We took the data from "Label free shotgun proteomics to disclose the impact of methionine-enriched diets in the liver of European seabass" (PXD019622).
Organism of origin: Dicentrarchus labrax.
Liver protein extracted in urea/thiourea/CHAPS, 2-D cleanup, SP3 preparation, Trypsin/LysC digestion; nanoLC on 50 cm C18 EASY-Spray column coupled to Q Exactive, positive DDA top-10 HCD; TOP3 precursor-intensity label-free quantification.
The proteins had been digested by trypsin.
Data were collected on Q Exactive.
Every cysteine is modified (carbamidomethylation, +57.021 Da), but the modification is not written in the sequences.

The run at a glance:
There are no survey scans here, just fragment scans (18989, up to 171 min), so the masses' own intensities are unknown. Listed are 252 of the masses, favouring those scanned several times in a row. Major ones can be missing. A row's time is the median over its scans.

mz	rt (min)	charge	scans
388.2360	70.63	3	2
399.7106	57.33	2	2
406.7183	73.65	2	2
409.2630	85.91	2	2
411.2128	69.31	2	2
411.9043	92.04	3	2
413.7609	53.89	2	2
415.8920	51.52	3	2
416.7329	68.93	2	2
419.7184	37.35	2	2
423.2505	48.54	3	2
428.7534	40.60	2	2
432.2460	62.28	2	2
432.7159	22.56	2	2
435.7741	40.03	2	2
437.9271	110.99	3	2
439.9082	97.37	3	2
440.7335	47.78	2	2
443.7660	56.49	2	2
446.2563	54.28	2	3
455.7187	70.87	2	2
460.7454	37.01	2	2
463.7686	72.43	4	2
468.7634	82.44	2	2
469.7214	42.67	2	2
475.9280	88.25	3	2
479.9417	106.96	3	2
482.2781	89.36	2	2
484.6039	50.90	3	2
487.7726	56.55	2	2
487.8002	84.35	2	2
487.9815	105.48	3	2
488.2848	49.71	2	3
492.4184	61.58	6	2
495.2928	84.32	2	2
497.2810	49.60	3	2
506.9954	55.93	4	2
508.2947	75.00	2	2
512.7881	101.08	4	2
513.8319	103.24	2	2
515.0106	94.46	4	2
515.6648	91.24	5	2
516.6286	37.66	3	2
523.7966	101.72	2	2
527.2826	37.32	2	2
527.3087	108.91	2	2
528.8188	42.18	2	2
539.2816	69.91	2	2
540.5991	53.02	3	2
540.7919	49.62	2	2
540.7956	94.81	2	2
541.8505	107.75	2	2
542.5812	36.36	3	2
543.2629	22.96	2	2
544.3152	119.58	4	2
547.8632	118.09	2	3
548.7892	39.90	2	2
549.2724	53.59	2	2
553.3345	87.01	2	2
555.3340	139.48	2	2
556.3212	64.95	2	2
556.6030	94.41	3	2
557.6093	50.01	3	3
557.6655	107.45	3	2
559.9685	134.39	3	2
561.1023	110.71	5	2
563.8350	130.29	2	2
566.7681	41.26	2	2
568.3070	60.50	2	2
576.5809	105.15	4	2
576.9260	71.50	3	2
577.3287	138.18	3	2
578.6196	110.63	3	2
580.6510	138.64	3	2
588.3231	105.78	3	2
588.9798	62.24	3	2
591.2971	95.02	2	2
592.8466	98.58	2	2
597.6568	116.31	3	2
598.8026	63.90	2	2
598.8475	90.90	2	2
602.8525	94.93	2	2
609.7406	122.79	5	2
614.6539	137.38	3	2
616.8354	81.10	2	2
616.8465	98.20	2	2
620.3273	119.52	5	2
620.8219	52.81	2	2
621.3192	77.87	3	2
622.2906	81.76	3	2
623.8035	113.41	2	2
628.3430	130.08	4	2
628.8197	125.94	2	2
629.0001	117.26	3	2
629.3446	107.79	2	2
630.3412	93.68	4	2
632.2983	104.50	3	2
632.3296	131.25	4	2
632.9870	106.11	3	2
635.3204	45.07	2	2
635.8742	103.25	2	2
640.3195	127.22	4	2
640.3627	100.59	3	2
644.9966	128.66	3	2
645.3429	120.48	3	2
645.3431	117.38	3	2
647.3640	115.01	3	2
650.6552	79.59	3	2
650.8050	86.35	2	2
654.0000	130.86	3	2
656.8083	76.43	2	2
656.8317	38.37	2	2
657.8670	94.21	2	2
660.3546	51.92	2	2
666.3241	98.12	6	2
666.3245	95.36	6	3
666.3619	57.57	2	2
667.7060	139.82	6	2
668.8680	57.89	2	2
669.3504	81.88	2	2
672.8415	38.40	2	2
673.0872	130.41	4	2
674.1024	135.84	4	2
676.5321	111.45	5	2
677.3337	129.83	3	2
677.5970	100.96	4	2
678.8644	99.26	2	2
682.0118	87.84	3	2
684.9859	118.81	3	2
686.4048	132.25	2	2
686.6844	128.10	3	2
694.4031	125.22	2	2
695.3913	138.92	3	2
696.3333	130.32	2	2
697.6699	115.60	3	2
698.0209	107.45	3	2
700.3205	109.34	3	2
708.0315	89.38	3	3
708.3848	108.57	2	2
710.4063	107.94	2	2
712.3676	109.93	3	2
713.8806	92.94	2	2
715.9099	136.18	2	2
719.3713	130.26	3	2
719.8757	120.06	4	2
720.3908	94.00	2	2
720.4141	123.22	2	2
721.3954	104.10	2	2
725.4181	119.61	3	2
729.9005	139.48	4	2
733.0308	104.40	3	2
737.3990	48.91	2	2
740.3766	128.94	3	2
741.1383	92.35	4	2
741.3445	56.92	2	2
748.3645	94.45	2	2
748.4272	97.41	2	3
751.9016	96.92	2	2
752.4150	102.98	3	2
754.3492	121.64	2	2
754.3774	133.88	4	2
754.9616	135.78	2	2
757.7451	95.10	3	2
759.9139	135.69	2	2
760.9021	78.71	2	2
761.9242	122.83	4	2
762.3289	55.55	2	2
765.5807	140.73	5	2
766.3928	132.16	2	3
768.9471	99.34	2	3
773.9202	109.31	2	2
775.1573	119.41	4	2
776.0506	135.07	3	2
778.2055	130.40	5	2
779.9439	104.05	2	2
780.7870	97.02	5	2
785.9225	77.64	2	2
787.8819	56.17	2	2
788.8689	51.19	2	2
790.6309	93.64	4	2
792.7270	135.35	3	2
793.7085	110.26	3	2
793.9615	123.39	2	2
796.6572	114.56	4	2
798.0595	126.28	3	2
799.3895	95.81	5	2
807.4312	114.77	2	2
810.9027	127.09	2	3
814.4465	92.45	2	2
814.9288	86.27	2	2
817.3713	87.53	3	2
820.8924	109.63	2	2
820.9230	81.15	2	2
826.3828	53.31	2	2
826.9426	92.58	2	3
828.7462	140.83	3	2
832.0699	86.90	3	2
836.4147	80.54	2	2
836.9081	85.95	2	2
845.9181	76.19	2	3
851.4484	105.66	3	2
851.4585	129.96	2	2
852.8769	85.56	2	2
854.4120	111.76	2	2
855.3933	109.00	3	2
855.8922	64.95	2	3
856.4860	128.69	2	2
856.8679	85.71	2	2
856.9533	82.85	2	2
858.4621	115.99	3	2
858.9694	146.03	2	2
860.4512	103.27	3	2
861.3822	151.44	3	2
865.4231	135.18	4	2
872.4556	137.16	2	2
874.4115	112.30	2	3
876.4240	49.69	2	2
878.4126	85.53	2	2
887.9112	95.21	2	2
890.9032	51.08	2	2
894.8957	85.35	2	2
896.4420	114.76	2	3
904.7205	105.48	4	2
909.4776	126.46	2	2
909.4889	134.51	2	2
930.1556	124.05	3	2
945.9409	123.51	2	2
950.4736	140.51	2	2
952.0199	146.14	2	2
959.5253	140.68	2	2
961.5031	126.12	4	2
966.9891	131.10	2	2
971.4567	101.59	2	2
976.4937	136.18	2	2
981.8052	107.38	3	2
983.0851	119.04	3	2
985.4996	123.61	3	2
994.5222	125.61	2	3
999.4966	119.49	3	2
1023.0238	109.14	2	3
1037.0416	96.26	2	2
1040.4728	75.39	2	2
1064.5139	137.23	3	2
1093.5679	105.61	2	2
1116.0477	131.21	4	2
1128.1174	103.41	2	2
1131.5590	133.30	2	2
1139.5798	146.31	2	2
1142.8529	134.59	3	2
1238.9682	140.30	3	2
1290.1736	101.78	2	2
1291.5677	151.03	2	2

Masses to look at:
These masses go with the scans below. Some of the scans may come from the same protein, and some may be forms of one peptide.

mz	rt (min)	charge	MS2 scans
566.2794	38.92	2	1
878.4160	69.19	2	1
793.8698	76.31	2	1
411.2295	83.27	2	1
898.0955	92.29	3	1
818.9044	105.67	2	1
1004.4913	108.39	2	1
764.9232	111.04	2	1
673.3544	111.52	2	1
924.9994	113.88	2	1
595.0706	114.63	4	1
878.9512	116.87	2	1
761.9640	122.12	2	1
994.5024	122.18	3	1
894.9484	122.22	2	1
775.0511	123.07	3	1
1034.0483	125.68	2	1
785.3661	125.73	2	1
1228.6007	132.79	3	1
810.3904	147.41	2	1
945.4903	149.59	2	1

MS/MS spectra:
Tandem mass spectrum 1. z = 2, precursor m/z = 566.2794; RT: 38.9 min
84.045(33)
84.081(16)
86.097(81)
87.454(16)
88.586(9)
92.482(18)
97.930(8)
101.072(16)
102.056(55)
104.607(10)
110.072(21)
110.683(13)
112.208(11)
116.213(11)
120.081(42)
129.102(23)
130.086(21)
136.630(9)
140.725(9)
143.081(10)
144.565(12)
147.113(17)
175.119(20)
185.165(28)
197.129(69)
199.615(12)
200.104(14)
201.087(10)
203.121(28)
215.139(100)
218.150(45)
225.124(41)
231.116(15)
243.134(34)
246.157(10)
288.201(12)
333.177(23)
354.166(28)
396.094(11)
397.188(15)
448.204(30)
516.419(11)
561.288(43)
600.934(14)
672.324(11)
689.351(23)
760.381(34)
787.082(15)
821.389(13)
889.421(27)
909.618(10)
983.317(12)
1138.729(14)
Matched peaks:
ion	m/z
immonium E-18	84.045
immonium K-17	84.081
immonium L/I	86.097
immonium Q	101.072
a1	102.056
y1-18	129.102
y1-17	130.086
y1	147.113
int. AQ	200.104
int. EA	201.087
a2	215.139
y2	218.150
b2-18	225.124
b2	243.134
y3	333.177
b3-18	354.166
y4	448.204
y5	561.288
y6-17	672.324
y6	689.351
y7	760.381
y8	889.421
Rank 1: ELEAQLDDAK [high]
Source protein: non-specific serine/threonine protein kinase (cdc42bpb, A0A8P4KQT3)

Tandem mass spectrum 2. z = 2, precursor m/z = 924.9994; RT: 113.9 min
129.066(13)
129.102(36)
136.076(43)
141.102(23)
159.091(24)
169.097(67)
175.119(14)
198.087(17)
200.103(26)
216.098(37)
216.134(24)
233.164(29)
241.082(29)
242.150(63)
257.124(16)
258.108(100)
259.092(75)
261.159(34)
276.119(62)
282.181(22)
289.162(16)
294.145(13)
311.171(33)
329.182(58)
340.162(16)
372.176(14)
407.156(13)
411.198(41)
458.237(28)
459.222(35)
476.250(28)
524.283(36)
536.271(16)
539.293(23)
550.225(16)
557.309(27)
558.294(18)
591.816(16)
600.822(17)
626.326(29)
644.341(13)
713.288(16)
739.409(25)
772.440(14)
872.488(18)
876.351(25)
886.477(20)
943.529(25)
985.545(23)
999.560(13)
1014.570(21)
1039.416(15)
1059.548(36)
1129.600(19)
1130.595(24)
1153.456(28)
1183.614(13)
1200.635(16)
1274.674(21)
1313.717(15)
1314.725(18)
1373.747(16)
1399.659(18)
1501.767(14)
Matched peaks:
ion	m/z
int. GA	129.066
b2-18	198.087
int. GAA	200.103
b2	216.098
int. SK	216.134
int. LF-28	233.164
int. LQ	242.150
int. GGAA	257.124
y2-18	258.108
y2-17	259.092
int. LF	261.159
y2	276.119
b3-18	311.171
b3	329.182
int. PGGGA	340.162
y3-17	372.176
int. PGGGAA	411.198
b4-18	458.237
b4-17	459.222
b4	476.250
y4	536.271
b5-18	557.309
b5-17	558.294
b13-18^2	591.816
b13^2	600.822
b6-18	644.341
b7-18	772.440
y11	1059.548
b12	1129.600
b12 M+1	1130.595
b13-17	1183.614
b13	1200.635
y13	1274.674
b14	1313.717
b14 M+1	1314.725
y14	1373.747
Rank 1: QSLFVSKPGGGAAIFLQE [high]
Source protein: N-acetylgalactosamine kinase (galk2, A0A8C4EIR2)

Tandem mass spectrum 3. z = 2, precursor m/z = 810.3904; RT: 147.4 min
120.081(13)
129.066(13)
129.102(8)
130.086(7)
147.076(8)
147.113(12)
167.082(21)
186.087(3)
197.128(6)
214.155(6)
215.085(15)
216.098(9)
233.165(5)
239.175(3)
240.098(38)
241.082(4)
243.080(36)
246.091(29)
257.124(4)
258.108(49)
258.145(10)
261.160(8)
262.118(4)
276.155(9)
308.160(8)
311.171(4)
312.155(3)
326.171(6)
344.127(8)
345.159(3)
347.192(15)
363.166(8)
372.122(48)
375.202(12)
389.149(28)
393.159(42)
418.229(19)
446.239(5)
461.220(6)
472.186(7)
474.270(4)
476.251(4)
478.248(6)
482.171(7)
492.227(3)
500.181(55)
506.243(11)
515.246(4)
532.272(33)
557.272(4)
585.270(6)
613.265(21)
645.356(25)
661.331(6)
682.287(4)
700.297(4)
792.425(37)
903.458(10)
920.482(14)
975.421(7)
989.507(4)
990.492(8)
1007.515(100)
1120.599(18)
Matched peaks:
ion	m/z
immonium F	120.081
y1-18	129.102
y1-17	130.086
y1	147.113
int. NA	186.087
a2	215.085
int. SQ	216.098
int. FL-28	233.165
int. EQ-18	240.098
b2	243.080
int. NAA	257.124
int. EQ	258.108
y2-18	258.145
int. FL	261.160
y2	276.155
a3	344.127
y3	347.192
int. SQF	363.166
b3	372.122
int. FLN	375.202
int. MEQ	389.149
y4	418.229
int. FLNA	446.239
a4	472.186
int. ISQF	476.251
b4-18	482.171
b4	500.181
y5-17	515.246
y5	532.272
a5	585.270
b5	613.265
y6	645.356
b6-18	682.287
b6	700.297
y7	792.425
y8-17	903.458
y8	920.482
b8	975.421
y9-18	989.507
y9-17	990.492
y9	1007.515
y10	1120.599
Rank 1: (-17.03)-QMEQISQFLNAAEK [high]
Source protein: Transgelin (tagln, A0A8P4GMC9)

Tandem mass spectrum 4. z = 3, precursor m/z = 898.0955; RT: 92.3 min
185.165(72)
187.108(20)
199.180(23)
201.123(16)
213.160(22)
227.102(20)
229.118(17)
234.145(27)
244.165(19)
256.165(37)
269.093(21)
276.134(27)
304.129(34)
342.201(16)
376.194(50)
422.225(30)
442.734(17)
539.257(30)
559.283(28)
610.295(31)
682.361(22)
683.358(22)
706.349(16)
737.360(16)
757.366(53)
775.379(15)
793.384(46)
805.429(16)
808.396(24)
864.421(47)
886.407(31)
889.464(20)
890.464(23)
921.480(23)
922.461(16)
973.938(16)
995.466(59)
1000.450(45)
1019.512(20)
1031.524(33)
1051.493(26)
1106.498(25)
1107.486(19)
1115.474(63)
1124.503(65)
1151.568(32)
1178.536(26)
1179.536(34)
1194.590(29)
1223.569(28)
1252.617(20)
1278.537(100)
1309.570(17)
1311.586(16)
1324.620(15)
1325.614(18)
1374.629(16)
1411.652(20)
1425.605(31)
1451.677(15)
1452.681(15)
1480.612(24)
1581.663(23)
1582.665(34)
Matched peaks:
ion	m/z
y2	234.145
y4	422.225
b8-18^2	442.734
y5	559.283
y6	706.349
y7-18	775.379
y7	793.384
b7	805.429
y8	864.421
y9	995.466
b9	1031.524
y10-18	1106.498
y10-17	1107.486
y10	1124.503
b21^2	1179.536
b10	1194.590
y11	1223.569
y12	1324.620
y12 M+1	1325.614
y13	1411.652
b13-18	1451.677
b13-17	1452.681
Rank 1: KVLFEMGPEYSSTVEMASFHSTSK [high]
Source protein: Alanine aminotransferase 1 (si:ch211-217a12.1, A0A8C4NQU9)

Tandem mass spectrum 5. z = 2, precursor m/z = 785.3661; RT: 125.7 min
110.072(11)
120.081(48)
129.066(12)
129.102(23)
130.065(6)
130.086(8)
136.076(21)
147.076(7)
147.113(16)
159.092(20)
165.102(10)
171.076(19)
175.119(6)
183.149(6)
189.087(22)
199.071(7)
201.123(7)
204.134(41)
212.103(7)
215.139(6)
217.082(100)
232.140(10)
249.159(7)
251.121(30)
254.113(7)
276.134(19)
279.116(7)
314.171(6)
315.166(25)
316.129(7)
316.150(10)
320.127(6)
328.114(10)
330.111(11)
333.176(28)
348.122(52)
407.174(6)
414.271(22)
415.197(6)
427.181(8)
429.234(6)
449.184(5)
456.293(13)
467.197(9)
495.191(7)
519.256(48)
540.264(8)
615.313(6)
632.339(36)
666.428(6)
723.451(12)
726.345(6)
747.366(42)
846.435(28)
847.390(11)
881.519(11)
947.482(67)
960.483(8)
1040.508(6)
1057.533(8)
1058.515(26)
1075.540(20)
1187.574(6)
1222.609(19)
Matched peaks:
ion	m/z
immonium F	120.081
y1-18	129.102
y1-17	130.086
y1	147.113
immonium W	159.092
a2	189.087
b2-18	199.071
int. TV	201.123
y2	204.134
b2	217.082
int. MF-28	251.121
int. FQ	276.134
int. MF	279.116
y3-18	315.166
int. WE	316.129
y3-17	316.150
a3	320.127
b3-18	330.111
y3	333.176
b3	348.122
int. MFQ	407.174
int. DLW	415.197
int. TVDL	429.234
a4	467.197
b4	495.191
y4	519.256
y5-17	615.313
y5	632.339
y6	747.366
y7	846.435
y8	947.482
y9-18	1057.533
y9-17	1058.515
y9	1075.540
y10	1222.609
Rank 1: TDMFQTVDLWEGK [high]
Source protein: Transgelin (tagln, A0A8P4GMC9)

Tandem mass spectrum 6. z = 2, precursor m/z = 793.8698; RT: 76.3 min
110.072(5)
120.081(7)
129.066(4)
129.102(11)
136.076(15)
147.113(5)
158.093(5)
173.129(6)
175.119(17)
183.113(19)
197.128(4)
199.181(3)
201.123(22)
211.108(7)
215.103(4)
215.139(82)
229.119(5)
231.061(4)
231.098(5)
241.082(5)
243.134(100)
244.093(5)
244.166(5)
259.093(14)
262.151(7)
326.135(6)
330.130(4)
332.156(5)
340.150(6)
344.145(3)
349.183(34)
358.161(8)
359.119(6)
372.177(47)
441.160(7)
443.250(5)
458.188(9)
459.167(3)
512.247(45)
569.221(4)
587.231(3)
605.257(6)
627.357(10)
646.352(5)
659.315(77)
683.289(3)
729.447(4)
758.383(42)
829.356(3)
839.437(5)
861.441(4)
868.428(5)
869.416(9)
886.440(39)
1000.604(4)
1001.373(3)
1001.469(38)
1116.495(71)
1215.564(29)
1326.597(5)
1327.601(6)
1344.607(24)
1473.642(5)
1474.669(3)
Matched peaks:
ion	m/z
immonium F	120.081
immonium Y	136.076
y1-17	158.093
y1	175.119
int. EV-28	201.123
int. EV-18	211.108
int. VD	215.103
a2	215.139
int. EV	229.119
int. DD	231.061
int. EE-28	231.098
int. EE-18	241.082
b2	243.134
int. DQ	244.093
int. EE	259.093
y2	262.151
int. EVD-18	326.135
int. VDD	330.130
y3-17	332.156
int. EEV-18	340.150
int. EVD	344.145
y3	349.183
int. EEV	358.161
int. DDQ	359.119
b3	372.177
int. VDDQ	458.188
y4	512.247
y5	659.315
b6-18	683.289
y6	758.383
b7	829.356
y7-18	868.428
y7-17	869.416
y7	886.440
y8	1001.469
y9	1116.495
y10	1215.564
y11-18	1326.597
y11-18 M+1	1327.601
y11	1344.607
y12	1473.642
Rank 1: LEEVDDQVFYSSR [high]
Source protein: ornithine carbamoyltransferase (A0A8P4GFH9)

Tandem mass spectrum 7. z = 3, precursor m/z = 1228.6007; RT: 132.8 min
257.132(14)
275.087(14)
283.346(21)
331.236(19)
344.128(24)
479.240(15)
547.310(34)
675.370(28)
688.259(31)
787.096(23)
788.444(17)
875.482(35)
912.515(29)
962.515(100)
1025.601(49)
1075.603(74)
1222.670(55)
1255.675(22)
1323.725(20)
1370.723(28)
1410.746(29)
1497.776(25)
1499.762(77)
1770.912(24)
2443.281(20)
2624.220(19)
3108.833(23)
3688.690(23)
Matched peaks:
ion	m/z
y3	331.236
int. PMD	344.128
y5	547.310
y6	675.370
int. PMDTDQ	688.259
y7	788.444
y8	875.482
b8	912.515
y9	962.515
b9	1025.601
y10	1075.603
y11	1222.670
b11	1255.675
y12	1323.725
b12	1370.723
y13	1410.746
y14	1497.776
b13	1499.762
Rank 1: KIAELQTQLTEDEPMDTDQSSTFLSSIQSEIAK [high]
Source protein: Ubiquitin carboxyl-terminal hydrolase (uchl5, A0A8C4H4P7)

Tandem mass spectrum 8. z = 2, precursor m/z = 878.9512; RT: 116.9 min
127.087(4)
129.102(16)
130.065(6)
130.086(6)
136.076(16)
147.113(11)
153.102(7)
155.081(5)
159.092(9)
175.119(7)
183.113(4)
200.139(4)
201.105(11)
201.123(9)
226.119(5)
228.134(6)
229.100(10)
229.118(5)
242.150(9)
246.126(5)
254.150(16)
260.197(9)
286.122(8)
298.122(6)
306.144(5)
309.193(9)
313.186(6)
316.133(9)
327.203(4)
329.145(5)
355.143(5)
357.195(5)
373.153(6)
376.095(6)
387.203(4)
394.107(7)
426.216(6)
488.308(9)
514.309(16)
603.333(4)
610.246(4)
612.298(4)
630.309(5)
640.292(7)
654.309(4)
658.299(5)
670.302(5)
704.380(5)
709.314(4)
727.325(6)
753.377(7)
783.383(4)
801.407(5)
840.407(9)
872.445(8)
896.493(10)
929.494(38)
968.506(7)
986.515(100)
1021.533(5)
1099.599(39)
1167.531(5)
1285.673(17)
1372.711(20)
Matched peaks:
ion	m/z
int. GP-28	127.087
a2	129.102
y1-17	130.086
y1	147.113
int. GP	155.081
immonium W	159.092
int. PM-28	201.105
int. EV-28	201.123
int. PQ	226.119
int. PM	229.100
int. EV	229.118
b3	254.150
y2	260.197
int. GPM	286.122
int. PMS-18	298.122
int. PMS	316.133
int. GPMS	373.153
int. SWL	387.203
y4	488.308
y5	603.333
a6	630.309
b6-18	640.292
b6	658.299
int. PQTDEV	670.302
y6	704.380
b7-18	753.377
y8	929.494
y9-18	968.506
y9	986.515
y10	1099.599
y11	1285.673
y12	1372.711
Rank 1: VGPMSWLGPQTDEVIK [high]
Source protein: Ferrochelatase (fech, A0A8P4KBL2)

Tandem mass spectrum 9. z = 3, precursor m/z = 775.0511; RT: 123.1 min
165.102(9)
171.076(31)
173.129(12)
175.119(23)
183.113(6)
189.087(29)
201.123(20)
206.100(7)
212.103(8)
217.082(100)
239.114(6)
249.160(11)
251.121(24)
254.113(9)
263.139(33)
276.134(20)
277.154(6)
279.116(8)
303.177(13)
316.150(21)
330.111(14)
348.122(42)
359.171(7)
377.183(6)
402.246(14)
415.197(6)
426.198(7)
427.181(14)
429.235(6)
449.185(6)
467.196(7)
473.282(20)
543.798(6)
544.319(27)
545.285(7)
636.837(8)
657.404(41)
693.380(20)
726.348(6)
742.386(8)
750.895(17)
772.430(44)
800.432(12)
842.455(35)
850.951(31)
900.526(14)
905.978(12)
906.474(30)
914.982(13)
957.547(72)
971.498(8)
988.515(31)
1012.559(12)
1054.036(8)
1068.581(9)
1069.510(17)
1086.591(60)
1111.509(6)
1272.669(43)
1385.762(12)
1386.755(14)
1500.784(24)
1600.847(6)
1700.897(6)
Relative to scan 5, this peptide measures about 753.41 Da heavier. Shared peaks include that scan's b2 and b3. Moved by the same mass: that scan's y1 to 900.526 (y8 here), y2 to 957.547 (y9 here), y3 to 1086.591 (y10 here), y4 to 1272.669 (y11 here), y5 to 1385.762 (y12 here).
Matched peaks:
ion	m/z
int. TV-28	173.129
y1	175.119
int. TV-18	183.113
a2	189.087
int. TV	201.123
b2	217.082
int. MF-28	251.121
int. FQ	276.134
int. MF	279.116
y2	303.177
int. TVD	316.150
b3-18	330.111
b3	348.122
int. FQT-18	359.171
int. FQT	377.183
y3	402.246
int. DLW	415.197
int. TVDL	429.235
y4	473.282
y10^2	543.798
y5	544.319
y11^2	636.837
y6	657.404
y12^2	693.380
y13-17^2	742.386
y13^2	750.895
y7	772.430
y14^2	800.432
y15^2	850.951
y8	900.526
y16-18^2	905.978
y16-17^2	906.474
y16^2	914.982
y9	957.547
y17^2	988.515
y18^2	1054.036
y10-18	1068.581
y10	1086.591
y11	1272.669
y12	1385.762
y12 M+1	1386.755
y13	1500.784
y15	1700.897
Rank 1: TDMFQTVDLWEGKDLAAVQR [high]
Source protein: Transgelin (tagln, A0A8P4GMC9)

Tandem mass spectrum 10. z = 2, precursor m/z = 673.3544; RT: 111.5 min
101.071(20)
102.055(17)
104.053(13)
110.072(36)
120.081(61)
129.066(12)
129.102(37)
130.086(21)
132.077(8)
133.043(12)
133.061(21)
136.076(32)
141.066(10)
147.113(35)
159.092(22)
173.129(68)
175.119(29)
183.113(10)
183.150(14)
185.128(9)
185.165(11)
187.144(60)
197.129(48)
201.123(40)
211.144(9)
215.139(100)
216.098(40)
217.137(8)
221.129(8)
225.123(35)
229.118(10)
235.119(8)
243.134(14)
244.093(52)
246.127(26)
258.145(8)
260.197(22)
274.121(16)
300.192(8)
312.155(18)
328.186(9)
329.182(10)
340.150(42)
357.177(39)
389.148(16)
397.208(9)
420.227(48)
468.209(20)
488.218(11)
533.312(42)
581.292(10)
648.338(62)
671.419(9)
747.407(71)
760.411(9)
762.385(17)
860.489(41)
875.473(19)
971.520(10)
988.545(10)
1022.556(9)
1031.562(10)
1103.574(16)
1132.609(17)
Matched peaks:
ion	m/z
immonium Q	101.071
a1	102.055
y1-18	129.102
y1-17	130.086
immonium C(cam)	133.043
y1	147.113
a2	215.139
b2-18	225.123
b2	243.134
y2	260.197
int. LVD	328.186
b3-18	340.150
int. LDQ	357.177
int. DIC	389.148
y3	420.227
b4-18	468.209
int. VDIC	488.218
y4	533.312
b5-18	581.292
y5	648.338
y6	747.407
y7	860.489
y8-17	971.520
y8	988.545
y9	1103.574
Rank 1: ELDQLVDICLK [high]
Source protein: N-acetylgalactosamine kinase (galk2, A0A8C4EIR2)

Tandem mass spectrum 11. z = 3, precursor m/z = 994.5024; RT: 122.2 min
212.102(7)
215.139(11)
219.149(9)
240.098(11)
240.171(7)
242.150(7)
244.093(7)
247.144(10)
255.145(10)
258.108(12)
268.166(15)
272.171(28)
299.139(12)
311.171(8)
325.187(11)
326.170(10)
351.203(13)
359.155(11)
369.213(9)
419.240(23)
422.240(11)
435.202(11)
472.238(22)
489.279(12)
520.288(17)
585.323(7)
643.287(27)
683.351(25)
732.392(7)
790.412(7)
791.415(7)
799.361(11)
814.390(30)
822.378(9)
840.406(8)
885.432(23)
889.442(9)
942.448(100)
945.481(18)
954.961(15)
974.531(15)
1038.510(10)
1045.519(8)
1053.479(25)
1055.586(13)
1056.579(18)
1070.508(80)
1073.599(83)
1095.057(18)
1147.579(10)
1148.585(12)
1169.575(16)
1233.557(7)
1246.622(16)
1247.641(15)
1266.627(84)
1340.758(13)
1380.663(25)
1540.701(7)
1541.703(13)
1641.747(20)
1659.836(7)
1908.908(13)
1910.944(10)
Matched peaks:
ion	m/z
int. NP	212.102
b2	215.139
int. EQ-18	240.098
int. QI	242.150
y2-17	255.145
int. EQ	258.108
int. PGI	268.166
y2	272.171
int. NPV	311.171
int. PVQ	325.187
b3-18	326.170
int. TEQ	359.155
int. PGIT	369.213
y3	419.240
b4	472.238
int. FNKV	489.279
y4	520.288
b5	585.323
int. PGITCN	643.287
y5	683.351
b6	732.392
y6	814.390
y7	885.432
y8	942.448
y17^2	954.961
b8	974.531
y9-17	1053.479
b9-18	1055.586
b9-17	1056.579
y9	1070.508
b9	1073.599
y10	1169.575
y22-18^2	1246.622
y11	1266.627
b12	1340.758
y12	1380.663
y13	1540.701
y13 M+1	1541.703
y14	1641.747
y17	1908.908
Rank 1: LTEQIFNKVPGITCNPVQGAMYTFPR [high]
Source protein: Alanine aminotransferase 1 (si:ch211-217a12.1, A0A8C4NQU9)

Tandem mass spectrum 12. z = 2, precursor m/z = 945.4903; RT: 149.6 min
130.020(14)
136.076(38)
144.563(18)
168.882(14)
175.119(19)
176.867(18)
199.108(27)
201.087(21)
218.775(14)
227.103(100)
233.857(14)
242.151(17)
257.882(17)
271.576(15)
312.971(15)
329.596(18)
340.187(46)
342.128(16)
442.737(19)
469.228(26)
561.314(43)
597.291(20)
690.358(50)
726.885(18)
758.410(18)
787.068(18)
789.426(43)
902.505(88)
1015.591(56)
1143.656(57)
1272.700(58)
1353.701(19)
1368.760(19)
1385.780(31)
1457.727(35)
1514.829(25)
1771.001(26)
Matched peaks:
ion	m/z
immonium Y	136.076
y1	175.119
int. PE-28	199.108
int. PE	227.103
int. QI	242.151
int. PEL	340.187
int. DPE	342.128
int. PELE	469.228
y4	561.314
int. PELEQ	597.291
y5	690.358
y6	789.426
y7	902.505
y8	1015.591
y9	1143.656
y10	1272.700
y11-17	1368.760
y11	1385.780
y12	1514.829
Rank 1: YDPELEQILVEWISR [high]
Source protein: Transgelin (tagln, A0A8P4GMC9)

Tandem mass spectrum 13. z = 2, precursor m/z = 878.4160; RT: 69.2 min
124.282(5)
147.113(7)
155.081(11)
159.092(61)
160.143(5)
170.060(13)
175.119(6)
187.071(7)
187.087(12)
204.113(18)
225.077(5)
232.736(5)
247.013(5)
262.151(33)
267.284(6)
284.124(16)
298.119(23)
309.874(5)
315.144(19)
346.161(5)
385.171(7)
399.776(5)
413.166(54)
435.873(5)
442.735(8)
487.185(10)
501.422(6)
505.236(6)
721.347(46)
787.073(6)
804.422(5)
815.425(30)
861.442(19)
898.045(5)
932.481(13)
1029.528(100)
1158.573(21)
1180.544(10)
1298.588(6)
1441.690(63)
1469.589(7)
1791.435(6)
Matched peaks:
ion	m/z
int. PG	155.081
immonium W	159.092
y1	175.119
int. GE	187.071
y2	262.151
int. PGE	284.124
b2-17	298.119
b2	315.144
int. PGEE	413.166
y4	505.236
y14^2	721.347
y7	804.422
y8	861.442
y9	932.481
y10	1029.528
y11	1158.573
y14	1441.690
Rank 1: WQPGEEPAGSIVQDSR [high]
Source protein: Ubiquitin carboxyl-terminal hydrolase (uchl5, A0A8C4H4P7)

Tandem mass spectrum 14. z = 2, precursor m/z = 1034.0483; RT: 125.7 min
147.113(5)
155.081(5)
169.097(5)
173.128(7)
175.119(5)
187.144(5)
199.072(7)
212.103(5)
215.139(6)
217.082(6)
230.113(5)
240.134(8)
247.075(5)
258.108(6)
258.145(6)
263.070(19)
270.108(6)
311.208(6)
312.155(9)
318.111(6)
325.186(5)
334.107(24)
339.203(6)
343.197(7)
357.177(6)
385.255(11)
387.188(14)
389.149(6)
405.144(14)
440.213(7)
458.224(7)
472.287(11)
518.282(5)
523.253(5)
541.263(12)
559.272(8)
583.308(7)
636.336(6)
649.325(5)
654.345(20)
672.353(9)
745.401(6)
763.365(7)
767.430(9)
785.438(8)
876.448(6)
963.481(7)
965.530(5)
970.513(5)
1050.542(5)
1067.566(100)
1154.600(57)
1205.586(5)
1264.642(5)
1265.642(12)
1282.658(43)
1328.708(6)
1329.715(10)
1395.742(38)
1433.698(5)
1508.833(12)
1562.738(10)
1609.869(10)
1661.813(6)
Matched peaks:
ion	m/z
y1	175.119
int. TL-28	187.144
b2-18	199.072
int. GAT-18	212.103
int. TL	215.139
b2	217.082
int. GAT	230.113
b3-18	312.155
int. TLGA	343.197
y3	385.255
b4	387.188
b5-18	440.213
b5	458.224
y4	472.287
b6-18	541.263
b6	559.272
b7-18	654.345
b7	672.353
y6	745.401
b8-18	767.430
b8	785.438
y8	970.513
y9-17	1050.542
y9	1067.566
y10	1154.600
y11-18	1264.642
y11	1282.658
y12	1395.742
y13	1508.833
y14	1609.869
Rank 1: DTLGATLLQSPPQCLSPLR [high]
Source protein: UMP-CMP kinase 2, mitochondrial (cmpk2, A0A8C4NXA0)

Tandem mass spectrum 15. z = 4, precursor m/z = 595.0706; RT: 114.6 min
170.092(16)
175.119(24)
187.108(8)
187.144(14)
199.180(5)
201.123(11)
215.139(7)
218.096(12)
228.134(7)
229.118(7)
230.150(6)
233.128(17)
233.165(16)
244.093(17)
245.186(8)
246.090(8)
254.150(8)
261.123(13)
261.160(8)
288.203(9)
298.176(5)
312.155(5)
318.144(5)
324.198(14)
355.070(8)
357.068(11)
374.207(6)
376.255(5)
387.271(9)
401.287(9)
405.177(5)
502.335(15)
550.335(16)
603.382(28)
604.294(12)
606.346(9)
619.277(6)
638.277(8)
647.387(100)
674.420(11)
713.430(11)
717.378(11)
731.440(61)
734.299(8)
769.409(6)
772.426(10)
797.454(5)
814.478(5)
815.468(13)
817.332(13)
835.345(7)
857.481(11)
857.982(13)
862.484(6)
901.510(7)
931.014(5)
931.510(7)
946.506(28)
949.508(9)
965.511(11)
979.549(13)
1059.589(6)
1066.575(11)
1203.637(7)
Matched peaks:
ion	m/z
a2	218.096
b2	246.090
y3	376.255
y5	606.346
y6	769.409
y14^2	772.426
y16^2	857.481
y16^2 M+1	857.982
y17^2	931.014
y17^2 M+1	931.510
y8	979.549
y9	1066.575
y10	1203.637
Rank 1: NMGTLFGLGLGLHSPLYTETKK [fairly high]
Source protein: a variant or close relative of Glucose-6-phosphatase (g6pc1a.1, A0A8P4K324)

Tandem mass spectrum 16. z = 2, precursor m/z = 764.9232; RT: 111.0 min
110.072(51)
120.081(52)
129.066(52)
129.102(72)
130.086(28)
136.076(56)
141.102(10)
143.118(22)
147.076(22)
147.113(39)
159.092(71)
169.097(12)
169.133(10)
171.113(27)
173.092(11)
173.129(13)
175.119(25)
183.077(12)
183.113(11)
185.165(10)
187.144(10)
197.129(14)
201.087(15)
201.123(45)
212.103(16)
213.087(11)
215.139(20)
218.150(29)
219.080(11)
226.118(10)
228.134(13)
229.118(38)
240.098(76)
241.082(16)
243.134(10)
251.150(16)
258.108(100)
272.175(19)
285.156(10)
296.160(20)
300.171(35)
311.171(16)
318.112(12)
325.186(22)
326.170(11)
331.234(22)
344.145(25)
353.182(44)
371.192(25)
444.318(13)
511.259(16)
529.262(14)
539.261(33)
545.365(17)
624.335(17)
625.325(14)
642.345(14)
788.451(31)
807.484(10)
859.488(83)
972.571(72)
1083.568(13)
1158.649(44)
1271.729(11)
Matched peaks:
ion	m/z
y1-18	129.102
y1-17	130.086
y1	147.113
immonium W	159.092
int. TL-28	187.144
int. TL-18	197.129
y2-17	201.123
int. TL	215.139
y2	218.150
b2-18	240.098
b2-17	241.082
b2	258.108
int. LW-28	272.175
int. LW	300.171
y3	331.234
b3-18	353.182
b3	371.192
y4	444.318
b4-18	539.261
y5	545.365
y7	788.451
y8	859.488
y9	972.571
y10	1158.649
y11	1271.729
Rank 1: EQLWLANETLIAK [high]
Source protein: IQ motif containing GTPase activating protein 1 (iqgap1, A0A8P4KGR7)

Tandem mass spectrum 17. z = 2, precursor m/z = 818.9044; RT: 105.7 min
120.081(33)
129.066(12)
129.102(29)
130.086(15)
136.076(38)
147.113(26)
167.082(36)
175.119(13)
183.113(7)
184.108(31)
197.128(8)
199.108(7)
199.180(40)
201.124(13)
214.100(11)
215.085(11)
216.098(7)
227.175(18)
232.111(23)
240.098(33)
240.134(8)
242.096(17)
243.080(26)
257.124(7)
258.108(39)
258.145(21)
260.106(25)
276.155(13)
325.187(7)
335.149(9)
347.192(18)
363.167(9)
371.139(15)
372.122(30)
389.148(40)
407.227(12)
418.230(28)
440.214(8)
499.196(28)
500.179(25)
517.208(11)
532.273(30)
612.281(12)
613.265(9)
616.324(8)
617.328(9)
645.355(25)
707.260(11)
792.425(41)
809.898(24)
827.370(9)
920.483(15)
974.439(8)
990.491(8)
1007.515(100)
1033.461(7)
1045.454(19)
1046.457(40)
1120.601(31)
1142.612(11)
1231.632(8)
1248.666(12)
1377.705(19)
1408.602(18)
Against scan 3, the neutral mass is about 17.03 Da heavier. The peaks in common include that scan's y3, y4, y5, y6, y7, y8, y9 and y10. Moved by the same mass: that scan's b2 to 260.106, b3 to 389.148, b4 to 517.208.
Matched peaks:
ion	m/z
immonium F	120.081
y1-18	129.102
y1-17	130.086
y1	147.113
int. IS-18	183.113
int. IS	201.124
int. SQ	216.098
a2	232.111
int. EQ-18	240.098
b2-18	242.096
b2-17	243.080
int. NAA	257.124
int. EQ	258.108
y2-18	258.145
b2	260.106
y2	276.155
y3	347.192
int. SQF	363.167
b3-18	371.139
b3-17	372.122
b3	389.148
y4	418.230
b4-18	499.196
b4-17	500.179
b4	517.208
y5	532.273
b5-18	612.281
b5-17	613.265
y11-17^2	616.324
y6	645.355
y7	792.425
p-18^2	809.898
b7-18	827.370
y8	920.483
b8-18	974.439
y9-17	990.491
y9	1007.515
y10	1120.601
y11-17	1231.632
y11	1248.666
y12	1377.705
Rank 1: QMEQISQFLNAAEK [high]
Source protein: Transgelin (tagln, A0A8P4GMC9)

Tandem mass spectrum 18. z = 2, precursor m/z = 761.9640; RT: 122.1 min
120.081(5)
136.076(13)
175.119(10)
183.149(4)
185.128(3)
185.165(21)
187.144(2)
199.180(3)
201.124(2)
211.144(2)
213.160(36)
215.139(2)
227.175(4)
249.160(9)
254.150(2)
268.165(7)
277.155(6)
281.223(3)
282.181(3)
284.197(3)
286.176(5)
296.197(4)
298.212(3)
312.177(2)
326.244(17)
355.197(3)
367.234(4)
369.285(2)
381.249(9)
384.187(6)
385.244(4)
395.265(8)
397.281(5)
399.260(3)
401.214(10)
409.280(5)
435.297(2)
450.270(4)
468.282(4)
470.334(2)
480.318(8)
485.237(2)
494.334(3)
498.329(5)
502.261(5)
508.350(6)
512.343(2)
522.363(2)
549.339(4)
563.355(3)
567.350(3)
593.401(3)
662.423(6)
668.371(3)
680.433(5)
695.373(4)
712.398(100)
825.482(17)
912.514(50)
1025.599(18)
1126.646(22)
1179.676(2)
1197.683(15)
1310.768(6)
Matched peaks:
ion	m/z
y1	175.119
int. IP-28	183.149
int. LA	185.128
a2	185.165
int. TL-28	187.144
int. LL-28	199.180
int. LS	201.124
int. IP	211.144
b2	213.160
int. TL	215.139
int. LL	227.175
int. LAT-18	268.165
int. LAT	286.176
int. LLA	298.212
b3	326.244
a4	369.285
y3-17	384.187
b4	397.281
int. LLAT	399.260
y3	401.214
a5	470.334
b5-18	480.318
y4-17	485.237
b5	498.329
y4	502.261
b6-18	593.401
b7-18	680.433
y6-17	695.373
y6	712.398
y7	825.482
y8	912.514
y9	1025.599
y10	1126.646
y11-18	1179.676
y11	1197.683
y12	1310.768
Rank 1: VLLATLSIPITPER [high]
Source protein: Eukaryotic translation initiation factor 3 subunit A (EIF3A, A0A8C4EDK6)

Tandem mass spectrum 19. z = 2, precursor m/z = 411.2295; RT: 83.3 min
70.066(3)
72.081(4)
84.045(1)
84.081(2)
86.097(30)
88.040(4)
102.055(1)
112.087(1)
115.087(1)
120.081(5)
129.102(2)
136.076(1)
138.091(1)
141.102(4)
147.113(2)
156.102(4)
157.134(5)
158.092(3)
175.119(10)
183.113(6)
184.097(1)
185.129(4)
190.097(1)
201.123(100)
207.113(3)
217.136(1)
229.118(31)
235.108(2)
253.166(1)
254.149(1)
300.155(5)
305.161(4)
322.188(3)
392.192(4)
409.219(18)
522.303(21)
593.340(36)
Matched peaks:
ion	m/z
immonium L/I	86.097
a1	88.040
immonium R-17	112.087
immonium F	120.081
int. LA-28	157.134
y1-17	158.092
y1	175.119
int. LA	185.129
a2	201.123
int. SF-28	207.113
b2	229.118
int. SF	235.108
b3	300.155
y2-17	305.161
y2	322.188
y3-17	392.192
y3	409.219
y4	522.303
y5	593.340
Rank 1: DLALSFR [high]
Source protein: Peptidoglycan recognition protein 6 (pglyrp6, A0A8C4NQS0)

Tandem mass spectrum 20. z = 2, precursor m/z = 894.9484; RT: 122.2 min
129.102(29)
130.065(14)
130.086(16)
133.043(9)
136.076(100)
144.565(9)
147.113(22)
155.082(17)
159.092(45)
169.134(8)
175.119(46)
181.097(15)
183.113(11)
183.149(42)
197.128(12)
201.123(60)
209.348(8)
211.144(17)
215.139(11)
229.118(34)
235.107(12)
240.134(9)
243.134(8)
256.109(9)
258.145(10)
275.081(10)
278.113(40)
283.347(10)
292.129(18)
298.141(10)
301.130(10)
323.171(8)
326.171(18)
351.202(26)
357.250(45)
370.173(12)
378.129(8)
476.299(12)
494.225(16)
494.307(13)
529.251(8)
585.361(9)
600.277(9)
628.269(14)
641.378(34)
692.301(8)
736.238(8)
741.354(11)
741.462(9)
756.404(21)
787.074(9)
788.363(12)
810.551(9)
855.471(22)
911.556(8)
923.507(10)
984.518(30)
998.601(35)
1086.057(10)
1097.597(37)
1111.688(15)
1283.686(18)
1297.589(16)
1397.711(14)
Matched peaks:
ion	m/z
y1-18	129.102
y1-17	130.086
immonium Y	136.076
y1	147.113
immonium W	159.092
int. PL-28	183.149
a2	201.123
int. PL	211.144
int. LE-28	215.139
b2	229.118
int. LE	243.134
int. YN	278.113
int. NW	301.130
y3	357.250
y4-18	476.299
y4	494.307
y5	641.378
b5	692.301
y6	756.404
b6-17	788.363
y7	855.471
y8	984.518
y9	1097.597
y10	1283.686
y11	1397.711
Rank 1: EVYNWLEVDFHPLK [high]
Source protein: Eukaryotic translation initiation factor 3 subunit A (EIF3A, A0A8C4EDK6)

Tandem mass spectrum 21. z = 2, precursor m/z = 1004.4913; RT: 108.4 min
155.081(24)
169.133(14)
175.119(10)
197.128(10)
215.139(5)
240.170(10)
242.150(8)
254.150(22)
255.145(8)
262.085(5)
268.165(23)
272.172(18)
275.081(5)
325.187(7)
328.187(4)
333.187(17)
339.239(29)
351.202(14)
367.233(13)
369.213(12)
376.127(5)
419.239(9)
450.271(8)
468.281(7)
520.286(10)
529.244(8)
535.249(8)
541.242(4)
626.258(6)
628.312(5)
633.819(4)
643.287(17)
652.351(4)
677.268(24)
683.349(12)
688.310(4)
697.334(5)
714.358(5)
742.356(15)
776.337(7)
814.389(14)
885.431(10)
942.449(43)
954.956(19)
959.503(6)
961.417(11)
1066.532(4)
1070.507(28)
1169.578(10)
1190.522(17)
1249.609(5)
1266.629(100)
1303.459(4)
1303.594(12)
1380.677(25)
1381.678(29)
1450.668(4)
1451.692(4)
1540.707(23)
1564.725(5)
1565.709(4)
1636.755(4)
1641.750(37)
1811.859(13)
Compared with scan 11, this peptide measures about 973.52 Da lighter. Shared peaks include scan 11's y8, y9, y10, y11, y12, y13, y14 and y17^2. Shifted by that mass: scan 11's b12 to 367.233 (b4 here).
Matched peaks:
ion	m/z
int. PG	155.081
a2	169.133
y1	175.119
b2	197.128
int. IT	215.139
b3	254.150
y2-17	255.145
int. TC	262.085
int. PGI	268.165
y2	272.172
int. CN	275.081
int. PVQ	325.187
a4	339.239
b4	367.233
int. PGIT	369.213
int. TCN	376.127
y3	419.239
b5-18	450.271
b5	468.281
y4	520.286
int. PGITC	529.244
b6	628.312
y11^2	633.819
int. PGITCN	643.287
y5	683.349
a7	714.358
b7	742.356
y6	814.389
y7	885.431
y8	942.449
y17^2	954.956
b10	1066.532
y9	1070.507
y10	1169.578
y11-17	1249.609
y11	1266.629
y12	1380.677
y12 M+1	1381.678
y13	1540.707
y14	1641.750
y16	1811.859
Rank 1: VPGITCNPVQGAMYTFPR [high]
Source protein: Alanine aminotransferase 1 (si:ch211-217a12.1, A0A8C4NQU9)

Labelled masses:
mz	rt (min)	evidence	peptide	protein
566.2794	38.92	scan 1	ELEAQLDDAK	cdc42bpb
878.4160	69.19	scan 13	WQPGEEPAGSIVQDSR	uchl5
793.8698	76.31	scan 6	LEEVDDQVFYSSR	ornithine carbamoyltransferase (A0A8P4GFH9)
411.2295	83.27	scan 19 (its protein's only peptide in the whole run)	DLALSFR	pglyrp6 (rests on one peptide)
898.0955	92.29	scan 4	KVLFEMGPEYSSTVEMASFHSTSK	si:ch211-217a12.1
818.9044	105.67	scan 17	QMEQISQFLNAAEK	tagln
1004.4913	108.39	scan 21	VPGITCNPVQGAMYTFPR	si:ch211-217a12.1
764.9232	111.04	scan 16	EQLWLANETLIAK	iqgap1
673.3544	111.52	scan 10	ELDQLVDICLK	galk2
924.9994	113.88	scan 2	QSLFVSKPGGGAAIFLQE	galk2
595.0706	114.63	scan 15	NMGTLFGLGLGLHSPLYTETKK	a variant or close relative of g6pc1a.1
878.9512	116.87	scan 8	VGPMSWLGPQTDEVIK	fech
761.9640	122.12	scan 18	VLLATLSIPITPER	EIF3A
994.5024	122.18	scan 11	LTEQIFNKVPGITCNPVQGAMYTFPR	si:ch211-217a12.1
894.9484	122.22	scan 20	EVYNWLEVDFHPLK	EIF3A
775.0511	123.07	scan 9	TDMFQTVDLWEGKDLAAVQR	tagln
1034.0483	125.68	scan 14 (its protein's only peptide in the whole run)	DTLGATLLQSPPQCLSPLR	cmpk2 (rests on one peptide)
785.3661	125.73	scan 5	TDMFQTVDLWEGK	tagln
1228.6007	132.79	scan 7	KIAELQTQLTEDEPMDTDQSSTFLSSIQSEIAK	uchl5
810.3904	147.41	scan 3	(-17.03)-QMEQISQFLNAAEK	tagln
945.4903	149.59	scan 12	YDPELEQILVEWISR	tagln

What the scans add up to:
- Scans 2 and 10: 2 peptides of N-acetylgalactosamine kinase (galk2, A0A8C4EIR2). These scans cover residues 381-391 and 441-458 of its 458 residues.
- Scans 3, 5, 9, 12 and 17: 4 peptides of Transgelin (tagln, A0A8P4GMC9). These scans cover residues 116-130, 182-195 and 201-220 of its 291 residues.
- Scans 4, 11 and 21: 3 peptides of Alanine aminotransferase 1 (si:ch211-217a12.1, A0A8C4NQU9). These scans cover residues 344-367 and 445-470 of its 549 residues.
- Scans 7 and 13: 2 peptides of Ubiquitin carboxyl-terminal hydrolase (uchl5, A0A8C4H4P7). These scans cover residues 58-73 and 238-270 of its 359 residues.
- Scans 18 and 20: 2 peptides of Eukaryotic translation initiation factor 3 subunit A (EIF3A, A0A8C4EDK6). These scans cover residues 322-335 and 389-402 of its 1242 residues.